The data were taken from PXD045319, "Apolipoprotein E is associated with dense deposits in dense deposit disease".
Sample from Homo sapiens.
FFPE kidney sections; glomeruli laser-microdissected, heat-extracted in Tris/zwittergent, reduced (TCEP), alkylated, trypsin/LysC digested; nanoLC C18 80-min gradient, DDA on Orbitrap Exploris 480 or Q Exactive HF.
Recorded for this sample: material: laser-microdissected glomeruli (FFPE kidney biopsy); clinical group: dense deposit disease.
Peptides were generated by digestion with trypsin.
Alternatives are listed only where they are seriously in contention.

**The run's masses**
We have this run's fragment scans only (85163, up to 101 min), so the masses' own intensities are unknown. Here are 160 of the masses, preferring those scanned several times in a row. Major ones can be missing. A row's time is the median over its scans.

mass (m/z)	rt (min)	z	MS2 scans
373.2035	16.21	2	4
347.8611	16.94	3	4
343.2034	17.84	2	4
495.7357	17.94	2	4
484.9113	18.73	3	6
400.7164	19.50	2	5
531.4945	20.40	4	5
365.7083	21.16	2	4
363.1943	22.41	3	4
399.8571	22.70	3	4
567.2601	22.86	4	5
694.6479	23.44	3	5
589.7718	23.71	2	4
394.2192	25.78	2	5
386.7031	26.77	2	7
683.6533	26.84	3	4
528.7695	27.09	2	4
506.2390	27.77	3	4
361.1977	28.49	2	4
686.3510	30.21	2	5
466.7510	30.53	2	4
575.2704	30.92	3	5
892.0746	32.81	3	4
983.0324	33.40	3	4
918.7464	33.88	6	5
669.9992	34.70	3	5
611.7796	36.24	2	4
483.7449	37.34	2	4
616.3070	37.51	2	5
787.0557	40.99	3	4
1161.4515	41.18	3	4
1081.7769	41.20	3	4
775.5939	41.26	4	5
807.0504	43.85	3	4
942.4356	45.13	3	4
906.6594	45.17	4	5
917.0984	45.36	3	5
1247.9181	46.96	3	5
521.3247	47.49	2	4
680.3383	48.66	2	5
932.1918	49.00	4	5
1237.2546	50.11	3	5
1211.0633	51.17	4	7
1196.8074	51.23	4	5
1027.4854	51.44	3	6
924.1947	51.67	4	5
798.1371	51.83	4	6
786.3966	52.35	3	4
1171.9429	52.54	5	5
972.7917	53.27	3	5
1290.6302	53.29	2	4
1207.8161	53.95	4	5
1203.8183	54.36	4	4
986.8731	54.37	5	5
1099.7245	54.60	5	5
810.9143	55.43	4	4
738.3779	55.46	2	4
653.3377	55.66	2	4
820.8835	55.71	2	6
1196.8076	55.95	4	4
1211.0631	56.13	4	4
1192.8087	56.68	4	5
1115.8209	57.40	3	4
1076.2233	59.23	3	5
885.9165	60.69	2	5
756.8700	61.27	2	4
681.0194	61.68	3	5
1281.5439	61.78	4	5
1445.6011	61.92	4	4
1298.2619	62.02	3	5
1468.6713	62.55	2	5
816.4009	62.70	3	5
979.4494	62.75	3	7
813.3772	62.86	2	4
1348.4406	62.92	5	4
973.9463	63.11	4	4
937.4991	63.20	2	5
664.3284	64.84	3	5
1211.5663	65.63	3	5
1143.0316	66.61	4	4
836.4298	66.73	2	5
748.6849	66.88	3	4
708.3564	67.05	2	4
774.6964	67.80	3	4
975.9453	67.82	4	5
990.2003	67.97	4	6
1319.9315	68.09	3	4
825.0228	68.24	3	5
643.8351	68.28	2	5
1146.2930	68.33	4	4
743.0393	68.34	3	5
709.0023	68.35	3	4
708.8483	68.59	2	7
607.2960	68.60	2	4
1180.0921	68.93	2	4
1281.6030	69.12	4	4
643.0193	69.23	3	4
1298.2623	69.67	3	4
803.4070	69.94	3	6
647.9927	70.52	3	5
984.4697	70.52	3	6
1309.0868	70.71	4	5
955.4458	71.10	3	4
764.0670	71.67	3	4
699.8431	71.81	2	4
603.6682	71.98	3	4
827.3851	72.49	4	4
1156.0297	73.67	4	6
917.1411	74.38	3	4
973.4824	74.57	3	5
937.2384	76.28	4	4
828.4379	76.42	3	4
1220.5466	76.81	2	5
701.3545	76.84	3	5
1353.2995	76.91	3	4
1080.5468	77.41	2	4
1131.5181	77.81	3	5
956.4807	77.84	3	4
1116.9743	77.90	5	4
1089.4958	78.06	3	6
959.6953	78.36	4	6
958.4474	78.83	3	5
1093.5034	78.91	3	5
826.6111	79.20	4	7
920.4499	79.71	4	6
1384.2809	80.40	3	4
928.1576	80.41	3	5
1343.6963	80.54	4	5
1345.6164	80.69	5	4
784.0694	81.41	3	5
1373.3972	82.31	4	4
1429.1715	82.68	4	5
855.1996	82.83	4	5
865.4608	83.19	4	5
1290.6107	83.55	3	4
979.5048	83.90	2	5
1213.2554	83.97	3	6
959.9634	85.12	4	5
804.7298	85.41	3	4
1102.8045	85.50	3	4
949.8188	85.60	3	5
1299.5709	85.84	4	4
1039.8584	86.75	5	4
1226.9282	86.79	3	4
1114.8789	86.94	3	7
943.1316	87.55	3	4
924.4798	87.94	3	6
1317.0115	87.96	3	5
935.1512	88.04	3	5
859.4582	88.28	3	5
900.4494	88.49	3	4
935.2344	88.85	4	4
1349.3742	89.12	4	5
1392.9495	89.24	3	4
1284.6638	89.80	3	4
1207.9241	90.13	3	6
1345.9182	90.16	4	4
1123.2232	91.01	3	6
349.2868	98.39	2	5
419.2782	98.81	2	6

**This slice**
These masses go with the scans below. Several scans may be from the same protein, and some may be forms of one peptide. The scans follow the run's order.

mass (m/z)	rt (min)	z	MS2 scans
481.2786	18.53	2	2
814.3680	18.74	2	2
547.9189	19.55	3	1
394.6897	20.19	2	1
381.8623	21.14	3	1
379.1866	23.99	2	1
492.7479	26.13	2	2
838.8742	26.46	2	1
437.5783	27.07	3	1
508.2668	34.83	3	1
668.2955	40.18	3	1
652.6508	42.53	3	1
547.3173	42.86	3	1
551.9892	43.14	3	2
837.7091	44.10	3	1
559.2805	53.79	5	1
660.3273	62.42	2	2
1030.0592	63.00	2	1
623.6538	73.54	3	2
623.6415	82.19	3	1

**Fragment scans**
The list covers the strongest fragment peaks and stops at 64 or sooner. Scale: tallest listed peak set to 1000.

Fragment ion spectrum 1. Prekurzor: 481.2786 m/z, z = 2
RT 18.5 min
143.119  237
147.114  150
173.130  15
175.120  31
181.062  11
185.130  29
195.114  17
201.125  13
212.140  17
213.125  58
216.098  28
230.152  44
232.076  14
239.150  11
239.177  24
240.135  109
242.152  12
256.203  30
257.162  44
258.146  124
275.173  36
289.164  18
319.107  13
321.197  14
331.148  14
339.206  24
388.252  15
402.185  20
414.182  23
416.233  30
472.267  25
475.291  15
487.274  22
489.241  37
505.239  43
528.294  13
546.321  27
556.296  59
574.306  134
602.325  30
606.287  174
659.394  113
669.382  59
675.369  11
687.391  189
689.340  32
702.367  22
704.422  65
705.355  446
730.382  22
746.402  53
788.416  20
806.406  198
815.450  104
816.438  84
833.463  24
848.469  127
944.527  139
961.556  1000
Fragment annotation: 147.114 (y1 +K) | 275.173 (y2 +Q) | 388.252 (y3 +L) | 475.291 (y4 +S) | 546.321 (y5 +A) | 848.469 (y7 +K(me)C(cam)) | 256.203 (b2 +LK(me)) | 416.233 (b3 +C(cam)) | 487.274 (b4 +A) | 574.306 (b5 +S) | 687.391 (b6 +L) | 815.450 (b7 +Q) | 257.162 (y2-H2O) | 258.146 (y2-NH3) | 689.340 (y6-NH3) | 239.177 (b2-NH3) | 556.296 (b5-H2O) | 669.382 (b6-H2O) | 659.394 (a6) | 961.556 (precursor) | 319.107 (int. C(cam)AS)
Peptide call: LK(me)C(cam)ASLQK - probable
Protein: Albumin (ALB, P02768)

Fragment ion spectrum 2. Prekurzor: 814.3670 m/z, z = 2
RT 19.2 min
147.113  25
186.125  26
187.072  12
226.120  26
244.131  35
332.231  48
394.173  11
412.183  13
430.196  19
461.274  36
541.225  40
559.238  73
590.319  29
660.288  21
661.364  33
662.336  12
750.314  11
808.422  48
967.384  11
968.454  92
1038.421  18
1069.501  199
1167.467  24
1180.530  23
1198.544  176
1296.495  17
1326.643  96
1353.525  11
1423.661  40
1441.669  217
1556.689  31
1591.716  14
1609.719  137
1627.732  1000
Fragment annotation: 147.113 (y1 +K) | 332.231 (y3 +GK) | 461.274 (y4 +E) | 590.319 (y5 +E) | 808.422 (y7 +FA) | 968.454 (y8 +C(cam)) | 1069.501 (y9 +T) | 1198.544 (y10 +E) | 1326.643 (y11 +K) | 1441.669 (y12 +D) | 1556.689 (y13 +D) | 187.072 (b2 +AD) | 430.196 (b4 +DK) | 559.238 (b5 +E) | 660.288 (b6 +T) | 967.384 (b8 +C(cam)F) | 1038.421 (b9 +A) | 1167.467 (b10 +E) | 1353.525 (b12 +EG) | 1180.530 (y10-H2O) | 1423.661 (y12-H2O) | 412.183 (b4-H2O) | 541.225 (b5-H2O) | 1627.732 (precursor) | 186.125 (int. GK) | 244.131 (int. DK)
Peptide call: ADDKETC(cam)FAEEGKK - confident
Protein: Albumin (ALB, P02768)

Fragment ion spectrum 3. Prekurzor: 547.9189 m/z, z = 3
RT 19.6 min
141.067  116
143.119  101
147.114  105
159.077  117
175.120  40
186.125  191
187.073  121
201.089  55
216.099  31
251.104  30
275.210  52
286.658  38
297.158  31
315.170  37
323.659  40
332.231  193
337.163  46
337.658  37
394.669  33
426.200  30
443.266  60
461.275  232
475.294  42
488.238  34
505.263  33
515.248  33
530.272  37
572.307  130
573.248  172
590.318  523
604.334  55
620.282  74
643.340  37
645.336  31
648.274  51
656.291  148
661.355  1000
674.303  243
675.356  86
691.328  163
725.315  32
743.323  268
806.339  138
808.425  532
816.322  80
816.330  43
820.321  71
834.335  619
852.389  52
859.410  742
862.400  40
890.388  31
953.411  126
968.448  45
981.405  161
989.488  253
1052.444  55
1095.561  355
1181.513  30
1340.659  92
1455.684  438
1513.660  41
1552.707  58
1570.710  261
Against scan 2, this peptide measures about 14.02 Da heavier. The peaks in common include scan 2's b2, y1, y3, y4, y5, y7 and y8. Shifted by that mass: scan 2's b6 to 674.303, b8 to 981.405, b9 to 1052.444, y11 to 1340.659, y12 to 1455.684.
Fragment annotation: 147.114 (y1 +K) | 275.210 (y2 +K) | 332.231 (y3 +G) | 461.275 (y4 +E) | 590.318 (y5 +E) | 661.355 (y6 +A) | 808.425 (y7 +F) | 968.448 (y8 +C(cam)) | 1340.659 (y11 +K(me)ET) | 1455.684 (y12 +D) | 1570.710 (y13 +D) | 187.073 (b2 +AD) | 674.303 (b6) | 337.658 (b6²⁺) | 834.335 (b7 +C(cam)) | 981.405 (b8 +F) | 1052.444 (b9 +A) | 443.266 (y4-H2O) | 572.307 (y5-H2O) | 286.658 (y5-H2O²⁺) | 643.340 (y6-H2O) | 1181.513 (y10-NH3) | 1552.707 (y13-H2O) | 426.200 (b4-H2O) | 656.291 (b6-H2O) | 816.322 (b7-H2O) | 159.077 (a2) | 806.339 (a7) | 953.411 (a8) | 186.125 (int. GK) | 201.089 (int. AE) | 297.158 (int. EGK-H2O) | 315.170 (int. EGK) | 488.238 (int. DK(me)ET)
Peptide call: ADDK(me)ETC(cam)FAEEGKK - likely
Protein: Albumin (ALB, P02768), if the peptide is right

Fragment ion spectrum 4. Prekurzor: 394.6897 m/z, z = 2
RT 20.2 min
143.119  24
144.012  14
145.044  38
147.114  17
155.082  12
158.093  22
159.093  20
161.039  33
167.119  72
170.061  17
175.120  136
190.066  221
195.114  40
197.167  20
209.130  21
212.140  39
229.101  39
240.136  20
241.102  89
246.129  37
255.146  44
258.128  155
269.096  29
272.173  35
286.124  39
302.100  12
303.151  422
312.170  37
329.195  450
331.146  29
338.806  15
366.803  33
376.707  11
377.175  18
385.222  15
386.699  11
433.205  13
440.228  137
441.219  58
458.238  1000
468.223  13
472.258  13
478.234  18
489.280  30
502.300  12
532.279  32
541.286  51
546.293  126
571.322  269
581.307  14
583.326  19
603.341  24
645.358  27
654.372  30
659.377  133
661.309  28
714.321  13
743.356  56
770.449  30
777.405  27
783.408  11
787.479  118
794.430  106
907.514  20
Fragment annotation: 175.120 (y1 +R) | 272.173 (y2 +P) | 458.238 (y4 +AD) | 571.322 (y5 +L) | 331.146 (b3 +C(cam)GL) | 158.093 (y1-NH3) | 255.146 (y2-NH3) | 440.228 (y4-H2O) | 190.066 (a2) | 303.151 (a3)
Peptide call: C(cam)GLADPR - possible; else SWGEGPR - unlikely
Protein: Arf-GAP with coiled-coil, ANK repeat and PH domain-containing protein 2 (ACAP2, Q15057), if the peptide is right

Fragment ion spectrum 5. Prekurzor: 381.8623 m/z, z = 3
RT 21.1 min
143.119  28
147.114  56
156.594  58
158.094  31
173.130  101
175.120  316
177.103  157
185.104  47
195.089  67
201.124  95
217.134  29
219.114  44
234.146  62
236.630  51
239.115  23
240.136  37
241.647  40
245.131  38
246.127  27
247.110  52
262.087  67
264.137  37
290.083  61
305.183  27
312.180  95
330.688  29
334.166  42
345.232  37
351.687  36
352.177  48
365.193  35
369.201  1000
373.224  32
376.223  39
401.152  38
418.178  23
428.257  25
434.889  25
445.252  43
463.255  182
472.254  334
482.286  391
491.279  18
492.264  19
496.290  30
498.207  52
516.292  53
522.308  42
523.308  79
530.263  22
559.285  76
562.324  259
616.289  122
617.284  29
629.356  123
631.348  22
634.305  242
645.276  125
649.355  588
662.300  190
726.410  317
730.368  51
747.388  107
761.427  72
Fragment annotation: 175.120 (y1 +R) | 312.180 (y2 +H) | 156.594 (y2²⁺) | 369.201 (y3 +G) | 185.104 (y3²⁺) | 482.286 (y4 +L) | 241.647 (y4²⁺) | 629.356 (y5 +F) | 726.410 (y6 +P) | 290.083 (b2 +C(cam)E) | 418.178 (b3 +K) | 662.300 (b5 +PF) | 158.094 (y1-NH3) | 352.177 (y3-NH3) | 401.152 (b3-NH3) | 498.207 (b4-NH3) | 645.276 (b5-NH3) | 262.087 (a2) | 634.305 (a5) | 195.089 (int. GH) | 217.134 (int. PF-CO) | 245.131 (int. PF) | 373.224 (int. KPF)
Peptide call: C(cam)EKPFLGHR - confident
Protein: LIM and senescent cell antigen-like-containing domain protein 1 (LIMS1, P48059) (or a close relative)

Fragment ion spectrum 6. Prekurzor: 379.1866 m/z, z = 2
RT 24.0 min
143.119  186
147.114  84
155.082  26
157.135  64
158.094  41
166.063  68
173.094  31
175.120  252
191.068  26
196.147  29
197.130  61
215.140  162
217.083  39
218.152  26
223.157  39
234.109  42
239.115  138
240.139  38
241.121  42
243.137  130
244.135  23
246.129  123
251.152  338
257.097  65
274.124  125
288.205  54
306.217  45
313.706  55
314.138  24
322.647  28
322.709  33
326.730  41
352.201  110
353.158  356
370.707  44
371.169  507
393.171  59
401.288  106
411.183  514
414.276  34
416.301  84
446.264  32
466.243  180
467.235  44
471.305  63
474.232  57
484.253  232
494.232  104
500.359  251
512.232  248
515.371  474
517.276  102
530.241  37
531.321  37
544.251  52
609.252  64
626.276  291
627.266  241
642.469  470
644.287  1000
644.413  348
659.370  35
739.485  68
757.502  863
Fragment annotation: 147.114 (y1 +K) | 218.152 (y2 +A) | 484.253 (y4 +HE) | 274.124 (b3 +AMA) | 411.183 (b4 +H) | 466.243 (y4-H2O) | 467.235 (y4-NH3) | 393.171 (b4-H2O) | 246.129 (a3)
Peptide call: AMAHEAK - likely
Protein: Transient receptor potential cation channel subfamily M member 6 (TRPM6, Q9BX84), if the peptide is right

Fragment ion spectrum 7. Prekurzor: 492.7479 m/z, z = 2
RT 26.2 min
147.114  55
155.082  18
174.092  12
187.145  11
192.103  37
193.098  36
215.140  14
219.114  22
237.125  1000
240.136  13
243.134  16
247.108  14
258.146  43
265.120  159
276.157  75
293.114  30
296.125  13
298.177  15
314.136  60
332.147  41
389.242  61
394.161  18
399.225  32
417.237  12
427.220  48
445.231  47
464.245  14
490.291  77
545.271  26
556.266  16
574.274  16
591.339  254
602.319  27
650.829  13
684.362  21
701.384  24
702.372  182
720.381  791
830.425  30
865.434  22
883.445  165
Fragment annotation: 147.114 (y1 +K) | 276.157 (y2 +E) | 389.242 (y3 +L) | 490.291 (y4 +T) | 591.339 (y5 +T) | 720.381 (y6 +E) | 883.445 (y7 +Y) | 265.120 (b2 +TY) | 394.161 (b3 +E) | 258.146 (y2-H2O) | 702.372 (y6-H2O) | 865.434 (y7-H2O) | 247.108 (b2-H2O) | 237.125 (a2) | 187.145 (int. TL-CO) | 215.140 (int. TL) | 243.134 (int. LE) | 293.114 (int. YE) | 314.136 (int. ETT-H2O) | 332.147 (int. ETT) | 445.231 (int. ETTL)
Peptide call: TYETTLEK - confident
Protein: Albumin (ALB, P02768)

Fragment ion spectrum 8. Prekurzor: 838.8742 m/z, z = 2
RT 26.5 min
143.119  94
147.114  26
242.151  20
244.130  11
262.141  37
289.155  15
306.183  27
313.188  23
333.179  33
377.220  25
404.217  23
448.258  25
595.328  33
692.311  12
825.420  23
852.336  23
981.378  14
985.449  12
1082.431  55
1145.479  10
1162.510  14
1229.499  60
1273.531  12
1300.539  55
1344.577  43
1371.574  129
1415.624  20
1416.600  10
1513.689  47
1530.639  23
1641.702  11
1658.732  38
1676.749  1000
Fragment annotation: 147.114 (y1 +K) | 262.141 (y2 +D) | 333.179 (y3 +A) | 404.217 (y4 +A) | 692.311 (y6 +C(cam)Q) | 852.336 (y7 +C(cam)) | 981.378 (y8 +E) | 1082.431 (y9 +T) | 1229.499 (y10 +F) | 1300.539 (y11 +A) | 1371.574 (y12 +A) | 1513.689 (y13 +K(me)) | 306.183 (b2 +YK(me)) | 377.220 (b3 +A) | 448.258 (b4 +A) | 595.328 (b5 +F) | 825.420 (b7 +TE) | 985.449 (b8 +C(cam)) | 1145.479 (b9 +C(cam)) | 1273.531 (b10 +Q) | 1344.577 (b11 +A) | 1415.624 (b12 +A) | 1530.639 (b13 +D) | 244.130 (y2-H2O) | 289.155 (b2-NH3) | 1676.749 (precursor)
Peptide call: YK(me)AAFTEC(cam)C(cam)QAADK - probable
Protein: Albumin (ALB, P02768)

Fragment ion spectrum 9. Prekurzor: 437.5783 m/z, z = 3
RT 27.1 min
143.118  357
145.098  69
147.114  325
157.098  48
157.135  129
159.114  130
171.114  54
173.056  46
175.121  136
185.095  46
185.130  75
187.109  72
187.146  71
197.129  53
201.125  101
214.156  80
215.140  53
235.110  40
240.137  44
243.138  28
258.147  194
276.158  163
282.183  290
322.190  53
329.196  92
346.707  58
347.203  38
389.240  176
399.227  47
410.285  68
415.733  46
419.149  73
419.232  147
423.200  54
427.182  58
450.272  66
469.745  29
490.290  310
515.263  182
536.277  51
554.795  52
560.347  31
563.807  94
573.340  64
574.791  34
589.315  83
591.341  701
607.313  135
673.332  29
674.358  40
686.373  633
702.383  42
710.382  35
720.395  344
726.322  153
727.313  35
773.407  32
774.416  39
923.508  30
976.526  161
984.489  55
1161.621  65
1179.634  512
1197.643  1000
Compared with scan 7, this peptide measures about 326.23 Da heavier. The peaks in common include scan 7's y1, y2, y3, y4 and y5. Shifted by that mass: that scan's b3 to 720.395 (b6 here).
Fragment annotation: 147.114 (y1 +K) | 276.158 (y2 +E) | 389.240 (y3 +L) | 490.290 (y4 +T) | 591.341 (y5 +T) | 984.489 (y8 +TYE) | 563.807 (y9²⁺ +K(me)) | 1197.643 (y10 +A) | 185.130 (b2 +LA) | 720.395 (b6) | 258.147 (y2-H2O) | 554.795 (y9-H2O²⁺) | 1179.634 (y10-H2O) | 410.285 (b4-H2O) | 573.340 (b5-H2O) | 702.383 (b6-H2O) | 157.135 (a2) | 187.146 (int. TL-CO) | 197.129 (int. TL-H2O) | 214.156 (int. AK(me)) | 215.140 (int. TL) | 243.138 (int. LE) | 536.277 (int. K(me)TYE)
Peptide call: LAK(me)TYETTLEK - probable
Protein: Albumin (ALB, P02768)

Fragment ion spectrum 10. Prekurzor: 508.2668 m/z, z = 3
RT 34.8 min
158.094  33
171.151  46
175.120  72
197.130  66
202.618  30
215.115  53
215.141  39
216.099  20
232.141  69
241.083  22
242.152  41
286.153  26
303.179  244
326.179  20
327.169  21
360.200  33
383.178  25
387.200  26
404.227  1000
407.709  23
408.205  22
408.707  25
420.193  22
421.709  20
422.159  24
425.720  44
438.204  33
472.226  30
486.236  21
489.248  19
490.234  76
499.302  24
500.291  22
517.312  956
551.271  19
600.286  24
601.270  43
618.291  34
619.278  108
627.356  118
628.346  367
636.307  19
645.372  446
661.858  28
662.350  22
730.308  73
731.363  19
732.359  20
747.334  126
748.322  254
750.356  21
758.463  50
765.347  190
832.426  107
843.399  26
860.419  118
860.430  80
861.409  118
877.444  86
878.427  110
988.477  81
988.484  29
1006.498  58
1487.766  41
Fragment annotation: 175.120 (y1 +R) | 232.141 (y2 +G) | 303.179 (y3 +A) | 404.227 (y4 +T) | 202.618 (y4²⁺) | 517.312 (y5 +I) | 645.372 (y6 +Q) | 758.463 (y7 +L) | 216.099 (b2 +QS) | 636.307 (b5 +KYE) | 765.347 (b6 +E) | 383.178 (b6²⁺) | 878.427 (b7 +L) | 1006.498 (b8 +Q) | 158.094 (y1-NH3) | 215.115 (y2-NH3) | 286.153 (y3-NH3) | 387.200 (y4-NH3) | 499.302 (y5-H2O) | 500.291 (y5-NH3) | 627.356 (y6-H2O) | 628.346 (y6-NH3) | 326.179 (b3-H2O) | 327.169 (b3-NH3) | 489.248 (b4-H2O) | 490.234 (b4-NH3) | 618.291 (b5-H2O) | 619.278 (b5-NH3) | 747.334 (b6-H2O) | 748.322 (b6-NH3) | 860.419 (b7-H2O) | 861.409 (b7-NH3) | 988.477 (b8-H2O) | 197.130 (int. IT-H2O) | 215.141 (int. IT) | 242.152 (int. LQ) | 422.159 (int. YEE)
Peptide call: QSKYEELQITAGR - confident
Protein: Keratin, type II cytoskeletal 1 (KRT1, P04264) (or a close relative), a common contaminant

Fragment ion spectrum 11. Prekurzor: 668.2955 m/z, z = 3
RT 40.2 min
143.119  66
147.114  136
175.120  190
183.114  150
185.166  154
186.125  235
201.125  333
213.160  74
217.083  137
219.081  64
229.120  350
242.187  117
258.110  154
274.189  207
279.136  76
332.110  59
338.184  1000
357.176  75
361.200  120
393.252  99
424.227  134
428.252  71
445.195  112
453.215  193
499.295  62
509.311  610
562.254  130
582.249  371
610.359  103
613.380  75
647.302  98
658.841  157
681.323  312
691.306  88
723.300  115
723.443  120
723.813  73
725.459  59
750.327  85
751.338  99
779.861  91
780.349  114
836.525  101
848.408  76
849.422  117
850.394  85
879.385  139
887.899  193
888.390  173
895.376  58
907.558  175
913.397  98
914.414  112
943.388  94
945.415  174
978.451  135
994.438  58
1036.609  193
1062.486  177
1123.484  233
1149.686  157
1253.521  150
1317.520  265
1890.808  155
Fragment annotation: 175.120 (y1 +R) | 338.184 (y2 +Y) | 453.215 (y3 +D) | 582.249 (y4 +E) | 681.323 (y5 +V) | 943.388 (y7 +DM(ox)) | 1317.520 (y10 +N(deam)MQ) | 723.300 (y11²⁺ +K) | 779.861 (y12²⁺ +L) | 887.899 (y14²⁺ +SE) | 945.415 (y15²⁺ +D) | 229.120 (b2 +LD) | 445.195 (b4 +SE) | 1253.521 (y10-CH4SO) | 691.306 (y11-CH4SO²⁺) | 879.385 (y14-NH3²⁺) | 201.125 (a2) | 332.110 (int. DSE)
Peptide call: LDSELKN(deam)MQDM(ox)VEDYR - likely; else LDSELKNMQ(deam)DM(ox)VEDYR - unlikely
Protein: Keratin, type II cytoskeletal 1 (KRT1, P04264) (or a close relative), a common contaminant

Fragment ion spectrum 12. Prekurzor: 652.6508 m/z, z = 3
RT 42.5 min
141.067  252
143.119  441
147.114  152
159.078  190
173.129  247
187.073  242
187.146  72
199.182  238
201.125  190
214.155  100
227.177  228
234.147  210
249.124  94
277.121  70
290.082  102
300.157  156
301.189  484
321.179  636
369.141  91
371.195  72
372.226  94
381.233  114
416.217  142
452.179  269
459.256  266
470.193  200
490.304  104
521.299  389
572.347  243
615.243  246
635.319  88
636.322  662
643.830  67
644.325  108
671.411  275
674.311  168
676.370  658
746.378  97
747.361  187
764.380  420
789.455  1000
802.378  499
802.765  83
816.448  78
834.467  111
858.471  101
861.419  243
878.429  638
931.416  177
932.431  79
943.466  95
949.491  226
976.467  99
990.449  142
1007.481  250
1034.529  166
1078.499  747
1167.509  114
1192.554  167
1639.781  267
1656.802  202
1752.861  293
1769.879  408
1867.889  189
Fragment annotation: 147.114 (y1 +K) | 234.147 (y2 +S) | 321.179 (y3 +S) | 521.299 (y5 +SI) | 636.322 (y6 +D) | 764.380 (y7 +Q) | 878.429 (y8 +N) | 1007.481 (y9 +E) | 1167.509 (y10 +C(cam)) | 1656.802 (y14) | 1769.879 (y15 +L) | 187.073 (b2 +AD) | 300.157 (b3 +L) | 371.195 (b4 +A) | 676.370 (b6 +K(me)Y) | 789.455 (b7 +I) | 949.491 (b8 +C(cam)) | 746.378 (y7-H2O) | 747.361 (y7-NH3) | 990.449 (y9-NH3) | 1639.781 (y14-NH3) | 1752.861 (y15-NH3) | 1867.889 (y16-NH3) | 159.078 (a2) | 173.129 (int. SI-CO) | 201.125 (int. SI) | 214.155 (int. AK(me)) | 290.082 (int. C(cam)E) | 490.304 (int. LAK(me)Y)
Peptide call: ADLAK(me)YIC(cam)ENQDSISSK - probable
Protein: Albumin (ALB, P02768)

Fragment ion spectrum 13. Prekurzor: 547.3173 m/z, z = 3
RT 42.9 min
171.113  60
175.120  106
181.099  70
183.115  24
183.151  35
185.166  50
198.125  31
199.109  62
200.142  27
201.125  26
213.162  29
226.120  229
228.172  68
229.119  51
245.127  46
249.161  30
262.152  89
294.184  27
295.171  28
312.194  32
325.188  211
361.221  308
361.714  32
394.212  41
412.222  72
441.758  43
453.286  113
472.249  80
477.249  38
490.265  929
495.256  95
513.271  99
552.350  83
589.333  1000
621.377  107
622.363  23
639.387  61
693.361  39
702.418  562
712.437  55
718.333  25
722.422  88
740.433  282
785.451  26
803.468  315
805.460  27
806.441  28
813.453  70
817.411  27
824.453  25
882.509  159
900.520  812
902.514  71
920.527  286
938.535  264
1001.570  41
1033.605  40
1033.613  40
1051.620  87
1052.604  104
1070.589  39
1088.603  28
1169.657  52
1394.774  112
Fragment annotation: 175.120 (y1 +R) | 262.152 (y2 +S) | 361.221 (y3 +V) | 490.265 (y4 +E) | 589.333 (y5 +V) | 295.171 (y5²⁺) | 702.418 (y6 +L) | 803.468 (y7 +T) | 900.520 (y8 +P) | 1001.570 (y9 +T) | 1088.603 (y10 +S) | 228.172 (b2 +KV) | 453.286 (b4 +PQ) | 552.350 (b5 +V) | 639.387 (b6 +S) | 740.433 (b7 +T) | 938.535 (b9 +PT) | 1051.620 (b10 +L) | 245.127 (y2-NH3) | 472.249 (y4-H2O) | 785.451 (y7-H2O) | 882.509 (y8-H2O) | 441.758 (y8-H2O²⁺) | 1070.589 (y10-H2O) | 1169.657 (y11-H2O) | 1394.774 (y13-H2O) | 621.377 (b6-H2O) | 622.363 (b6-NH3) | 722.422 (b7-H2O) | 361.714 (b7-H2O²⁺) | 920.527 (b9-H2O) | 1033.605 (b10-H2O) | 712.437 (a7) | 171.113 (int. TP-CO) | 181.099 (int. TP-H2O) | 185.166 (int. LV-CO) | 198.125 (int. PQ-CO) | 199.109 (int. TP) | 201.125 (int. VE-CO) | 213.162 (int. LV) | 226.120 (int. PQ) | 229.119 (int. VE) | 294.184 (int. PTL-H2O) | 312.194 (int. PTL) | 325.188 (int. VPQ) | 412.222 (int. PQVS) | 513.271 (int. PQVST)
Peptide call: KVPQVSTPTLVEVSR - confident
Protein: Albumin (ALB, P02768)

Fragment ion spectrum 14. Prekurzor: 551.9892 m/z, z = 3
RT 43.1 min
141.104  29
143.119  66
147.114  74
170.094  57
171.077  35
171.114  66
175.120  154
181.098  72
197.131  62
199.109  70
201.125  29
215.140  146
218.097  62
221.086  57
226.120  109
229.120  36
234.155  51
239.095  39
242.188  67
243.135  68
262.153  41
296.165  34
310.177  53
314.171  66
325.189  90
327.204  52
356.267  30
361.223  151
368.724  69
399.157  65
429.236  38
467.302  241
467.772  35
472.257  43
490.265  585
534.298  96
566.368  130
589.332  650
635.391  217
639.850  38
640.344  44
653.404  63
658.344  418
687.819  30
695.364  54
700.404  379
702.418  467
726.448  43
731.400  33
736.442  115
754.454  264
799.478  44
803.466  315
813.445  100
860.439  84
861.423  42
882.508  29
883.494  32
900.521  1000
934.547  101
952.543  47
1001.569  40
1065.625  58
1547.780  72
Relative to scan 13, this peptide measures about 14.02 Da heavier. Recurring here: that scan's y2, y3, y4, y5, y6, y7, y8 and y9. Shifted by that mass: that scan's b2 to 242.188, b4 to 467.302, b5 to 566.368, b6 to 653.404, b7 to 754.454.
Fragment annotation: 175.120 (y1 +R) | 262.153 (y2 +S) | 361.223 (y3 +V) | 490.265 (y4 +E) | 589.332 (y5 +V) | 702.418 (y6 +L) | 803.466 (y7 +T) | 900.521 (y8 +P) | 1001.569 (y9 +T) | 242.188 (b2 +K(me)V) | 467.302 (b4 +PQ) | 234.155 (b4²⁺) | 566.368 (b5 +V) | 653.404 (b6 +S) | 327.204 (b6²⁺) | 754.454 (b7 +T) | 952.543 (b9 +PT) | 1065.625 (b10 +L) | 472.257 (y4-H2O) | 882.508 (y8-H2O) | 883.494 (y8-NH3) | 635.391 (b6-H2O) | 736.442 (b7-H2O) | 368.724 (b7-H2O²⁺) | 934.547 (b9-H2O) | 467.772 (b9-H2O²⁺) | 171.114 (int. TP-CO) | 181.098 (int. TP-H2O) | 197.131 (int. VP) | 199.109 (int. TP) | 201.125 (int. VE-CO) | 215.140 (int. TL) | 226.120 (int. PQ) | 229.120 (int. VE) | 325.189 (int. VPQ)
Peptide call: K(me)VPQVSTPTLVEVSR - probable
Protein: Albumin (ALB, P02768)

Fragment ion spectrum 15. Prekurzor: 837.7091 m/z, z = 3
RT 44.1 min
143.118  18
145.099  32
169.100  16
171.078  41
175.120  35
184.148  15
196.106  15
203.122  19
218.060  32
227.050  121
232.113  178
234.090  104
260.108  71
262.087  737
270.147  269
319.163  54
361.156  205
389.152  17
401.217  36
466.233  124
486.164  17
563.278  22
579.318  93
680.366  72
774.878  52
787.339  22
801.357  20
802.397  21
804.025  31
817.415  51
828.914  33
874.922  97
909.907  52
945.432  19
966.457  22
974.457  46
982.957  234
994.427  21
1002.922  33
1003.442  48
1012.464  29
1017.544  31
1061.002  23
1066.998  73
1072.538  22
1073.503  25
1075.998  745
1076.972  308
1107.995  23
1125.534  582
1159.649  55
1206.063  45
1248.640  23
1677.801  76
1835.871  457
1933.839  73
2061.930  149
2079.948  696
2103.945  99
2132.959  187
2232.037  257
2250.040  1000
Fragment annotation: 319.163 (y3 +GDK) | 466.233 (y4 +F) | 579.318 (y5 +L) | 680.366 (y6 +T) | 1017.544 (y9 +SLH) | 1159.649 (y10 +K(me)) | 774.878 (y13²⁺ +NC(cam)D) | 1677.801 (y14 +E) | 874.922 (y15²⁺ +A) | 1835.871 (y16 +S) | 982.957 (y17²⁺ +E) | 2079.948 (y18 +D) | 1075.998 (y19²⁺ +A) | 2250.040 (y20 +V) | 1125.534 (y20²⁺) | 262.087 (b2 +TC(cam)) | 361.156 (b3 +V) | 974.457 (y17-NH3²⁺) | 2061.930 (y18-H2O) | 2132.959 (y19-H2O) | 1066.998 (y19-H2O²⁺) | 2232.037 (y20-H2O) | 234.090 (a2) | 232.113 (int. C(cam)V-CO) | 260.108 (int. C(cam)V)
Peptide call: TC(cam)VADESAENC(cam)DK(me)SLHTLFGDK - probable
Protein: Albumin (ALB, P02768)

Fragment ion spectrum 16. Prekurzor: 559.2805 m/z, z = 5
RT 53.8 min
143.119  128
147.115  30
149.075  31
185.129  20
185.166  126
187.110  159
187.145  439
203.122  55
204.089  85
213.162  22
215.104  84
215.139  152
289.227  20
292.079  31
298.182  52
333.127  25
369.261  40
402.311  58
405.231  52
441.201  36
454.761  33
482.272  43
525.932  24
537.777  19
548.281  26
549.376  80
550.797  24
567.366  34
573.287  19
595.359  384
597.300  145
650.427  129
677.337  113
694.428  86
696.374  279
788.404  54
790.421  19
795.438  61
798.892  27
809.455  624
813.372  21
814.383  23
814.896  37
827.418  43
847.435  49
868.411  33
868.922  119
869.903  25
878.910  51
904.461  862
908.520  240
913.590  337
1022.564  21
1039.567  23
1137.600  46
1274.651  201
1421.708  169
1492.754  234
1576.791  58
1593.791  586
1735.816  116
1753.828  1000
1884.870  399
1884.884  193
Fragment annotation: 147.115 (y1 +K) | 289.227 (y2 +K(me)) | 402.311 (y3 +L) | 549.376 (y4 +F) | 650.427 (y5 +T) | 1022.564 (y8 +NEE) | 1137.600 (y9 +D) | 1274.651 (y10 +H) | 1421.708 (y11 +F) | 1492.754 (y12 +A) | 1593.791 (y13 +T) | 1753.828 (y14 +C(cam)) | 213.162 (b2 +LV) | 369.261 (b3 +R) | 595.359 (b5 +PE) | 298.182 (b5²⁺) | 694.428 (b6 +V) | 809.455 (b7 +D) | 405.231 (b7²⁺) | 908.520 (b8 +V) | 454.761 (b8²⁺) | 1039.567 (b9 +M) | 1884.870 (b16) | 1576.791 (y13-NH3) | 788.404 (y13-H2O²⁺) | 1735.816 (y14-H2O) | 868.411 (y14-H2O²⁺) | 677.337 (b12-H2O²⁺) | 185.166 (a2) | 567.366 (a5) | 187.110 (int. VD-CO) | 215.104 (int. VD) | 292.079 (int. MC(cam)) | 333.127 (int. C(cam)TA) | 441.201 (int. PEVD) | 482.272 (int. VRPE)
Peptide call: LVRPEVDVMC(cam)TAFHDNEETFLK(me)K - possible; else LVRPEVDVMC(cam)TAFHDNEETFLKK(me) - unlikely
Protein: Albumin (ALB, P02768)

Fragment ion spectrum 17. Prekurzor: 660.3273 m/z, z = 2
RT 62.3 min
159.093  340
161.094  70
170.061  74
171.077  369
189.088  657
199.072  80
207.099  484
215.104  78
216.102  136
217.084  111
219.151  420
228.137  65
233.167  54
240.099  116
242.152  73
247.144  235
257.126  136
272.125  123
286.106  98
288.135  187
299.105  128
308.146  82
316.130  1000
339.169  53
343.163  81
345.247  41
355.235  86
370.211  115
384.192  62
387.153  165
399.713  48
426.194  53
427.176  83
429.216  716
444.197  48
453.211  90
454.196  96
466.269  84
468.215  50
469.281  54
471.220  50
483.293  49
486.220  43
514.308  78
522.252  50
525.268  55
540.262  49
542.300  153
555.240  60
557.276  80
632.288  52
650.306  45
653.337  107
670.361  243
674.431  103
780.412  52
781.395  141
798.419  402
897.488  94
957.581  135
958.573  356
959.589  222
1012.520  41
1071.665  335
Fragment annotation: 207.099 (y2 +ST) | 308.146 (y3 +T) | 650.306 (y6 +QVD) | 316.130 (b2 +WE) | 429.216 (b3 +L) | 542.300 (b4 +L) | 670.361 (b5 +Q) | 798.419 (b6 +Q) | 897.488 (b7 +V) | 1012.520 (b8 +D) | 189.088 (y2-H2O) | 632.288 (y6-H2O) | 653.337 (b5-NH3) | 780.412 (b6-H2O) | 781.395 (b6-NH3) | 288.135 (a2) | 514.308 (a4) | 199.072 (int. DT-H2O) | 215.104 (int. VD) | 217.084 (int. DT) | 228.137 (int. QV) | 242.152 (int. LQ) | 257.126 (int. QQ) | 343.163 (int. QVD) | 355.235 (int. LLQ) | 370.211 (int. LQQ) | 469.281 (int. LQQV) | 471.220 (int. QQVD) | 483.293 (int. LLQQ) | 159.093 (imm W)
Peptide call: WELLQQVDTST - confident
Protein: Keratin, type II cytoskeletal 1 (KRT1, P04264) (or a close relative), a common contaminant

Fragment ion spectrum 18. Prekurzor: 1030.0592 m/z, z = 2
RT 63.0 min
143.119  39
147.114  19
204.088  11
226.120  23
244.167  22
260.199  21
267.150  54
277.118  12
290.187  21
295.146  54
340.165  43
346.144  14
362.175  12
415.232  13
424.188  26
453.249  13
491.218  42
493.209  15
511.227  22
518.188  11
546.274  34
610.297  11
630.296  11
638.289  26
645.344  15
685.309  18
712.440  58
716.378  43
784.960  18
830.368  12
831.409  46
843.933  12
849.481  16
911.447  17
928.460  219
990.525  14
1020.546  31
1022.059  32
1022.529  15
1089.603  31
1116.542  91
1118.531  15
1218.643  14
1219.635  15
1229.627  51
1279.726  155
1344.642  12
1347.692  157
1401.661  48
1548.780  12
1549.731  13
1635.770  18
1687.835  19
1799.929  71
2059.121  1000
Fragment annotation: 147.114 (y1 +K) | 260.199 (y2 +I) | 712.440 (y6) | 1279.726 (y11) | 784.960 (y13²⁺ +FK(me)) | 849.481 (y14²⁺ +E) | 362.175 (b3 +VFD) | 491.218 (b4 +E) | 638.289 (b5 +F) | 990.525 (b8 +K(me)PL) | 1089.603 (b9 +V) | 1218.643 (b10 +E) | 1347.692 (b11 +E) | 843.933 (b14²⁺ +PQN) | 1799.929 (b15 +L) | 2059.121 (precursor) | 340.165 (int. PQN) | 453.249 (int. PQNL)
Peptide call: VFDEFK(me)PLVEEPQNLIK - probable
Protein: Albumin (ALB, P02768)

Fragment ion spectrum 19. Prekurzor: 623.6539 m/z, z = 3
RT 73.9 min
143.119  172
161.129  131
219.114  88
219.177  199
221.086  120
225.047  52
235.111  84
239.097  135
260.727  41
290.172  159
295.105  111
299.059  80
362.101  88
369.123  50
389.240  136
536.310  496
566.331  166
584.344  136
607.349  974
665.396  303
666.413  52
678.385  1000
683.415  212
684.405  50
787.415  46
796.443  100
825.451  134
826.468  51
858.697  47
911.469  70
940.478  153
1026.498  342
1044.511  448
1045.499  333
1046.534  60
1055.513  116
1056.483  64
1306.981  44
Fragment annotation: 161.129 (y1 +K(me)) | 290.172 (y2 +E) | 389.240 (y3 +V) | 536.310 (y4 +F) | 607.349 (y5 +A) | 678.385 (y6 +A) | 825.451 (y7 +F) | 940.478 (y8 +D) | 1055.513 (y9 +D) | 584.344 (b5) | 683.415 (b6 +V) | 1044.511 (b9 +MDD) | 143.119 (y1-H2O) | 566.331 (b5-H2O) | 665.396 (b6-H2O) | 796.443 (b7-H2O) | 911.469 (b8-H2O) | 1026.498 (b9-H2O) | 219.114 (int. FA) | 362.101 (int. MDD)
Peptide call: EQLK(me)AVMDDFAAFVEK(me) - likely; else E(me)QLKAVMDDFAAFVEK(me) - unlikely
Protein: Albumin (ALB, P02768)

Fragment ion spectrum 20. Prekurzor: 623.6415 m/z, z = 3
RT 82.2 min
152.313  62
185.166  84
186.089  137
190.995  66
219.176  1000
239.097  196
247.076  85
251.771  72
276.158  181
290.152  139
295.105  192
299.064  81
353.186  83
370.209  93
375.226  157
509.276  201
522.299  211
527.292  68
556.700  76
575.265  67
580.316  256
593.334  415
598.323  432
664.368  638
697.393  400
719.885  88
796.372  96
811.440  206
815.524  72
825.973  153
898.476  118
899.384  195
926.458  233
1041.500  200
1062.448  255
Fragment annotation: 276.158 (y2 +EK) | 375.226 (y3 +V) | 522.299 (y4 +F) | 593.334 (y5 +A) | 664.368 (y6 +A) | 811.440 (y7 +F) | 926.458 (y8 +D) | 1041.500 (y9 +D) | 527.292 (b4) | 598.323 (b5 +A) | 697.393 (b6 +V) | 353.186 (b3-H2O) | 509.276 (b4-H2O) | 580.316 (b5-H2O) | 247.076 (int. MD) | 290.152 (int. FAA)
Peptide call: EQLK(fo)AVMDDFAAFVEK - probable
Protein: Albumin (ALB, P02768)

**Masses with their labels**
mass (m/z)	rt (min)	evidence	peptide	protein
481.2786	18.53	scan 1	LK(me)C(cam)ASLQK	ALB
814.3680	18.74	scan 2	ADDKETC(cam)FAEEGKK	ALB
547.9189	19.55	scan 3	ADDK(me)ETC(cam)FAEEGKK (uncertain)	ALB, if the peptide is right
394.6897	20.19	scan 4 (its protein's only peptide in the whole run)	C(cam)GLADPR (uncertain)	ACAP2, if the peptide is right (rests on one peptide)
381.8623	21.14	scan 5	C(cam)EKPFLGHR	LIMS1 (or a close relative)
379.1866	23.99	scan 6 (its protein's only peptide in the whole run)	AMAHEAK (uncertain)	TRPM6, if the peptide is right (rests on one peptide)
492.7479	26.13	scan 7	TYETTLEK	ALB
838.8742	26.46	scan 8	YK(me)AAFTEC(cam)C(cam)QAADK	ALB
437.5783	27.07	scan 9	LAK(me)TYETTLEK	ALB
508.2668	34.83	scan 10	QSKYEELQITAGR	KRT1 (or a close relative), a contaminant
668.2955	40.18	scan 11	LDSELKN(deam)MQDM(ox)VEDYR (site uncertain)	KRT1 (or a close relative), a contaminant
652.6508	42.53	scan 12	ADLAK(me)YIC(cam)ENQDSISSK	ALB
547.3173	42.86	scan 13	KVPQVSTPTLVEVSR	ALB
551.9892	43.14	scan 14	K(me)VPQVSTPTLVEVSR	ALB
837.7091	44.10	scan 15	TC(cam)VADESAENC(cam)DK(me)SLHTLFGDK	ALB
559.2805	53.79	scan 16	LVRPEVDVMC(cam)TAFHDNEETFLK(me)K (site uncertain)	ALB
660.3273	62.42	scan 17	WELLQQVDTST	KRT1 (or a close relative), a contaminant
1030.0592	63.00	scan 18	VFDEFK(me)PLVEEPQNLIK	ALB
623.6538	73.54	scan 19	EQLK(me)AVMDDFAAFVEK(me) (site uncertain)	ALB
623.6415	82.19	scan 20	EQLK(fo)AVMDDFAAFVEK	ALB

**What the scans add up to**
- Scans 1, 2, 7, 8, 9, 12, 13, 14, 15, 16, 18, 19 and 20: 11 peptides of Albumin (ALB, P02768). These scans cover residues 76-97, 139-161, 185-198, 222-229, 282-298, 373-383, 397-413, 438-452, 566-581 and 585-598 of its 609 residues. Scan 3 may belong here too.
- Scans 10, 11 and 17: 3 peptides of Keratin, type II cytoskeletal 1 (KRT1, P04264), a common contaminant. These scans cover residues 212-222, 252-267 and 374-386 of its 644 residues.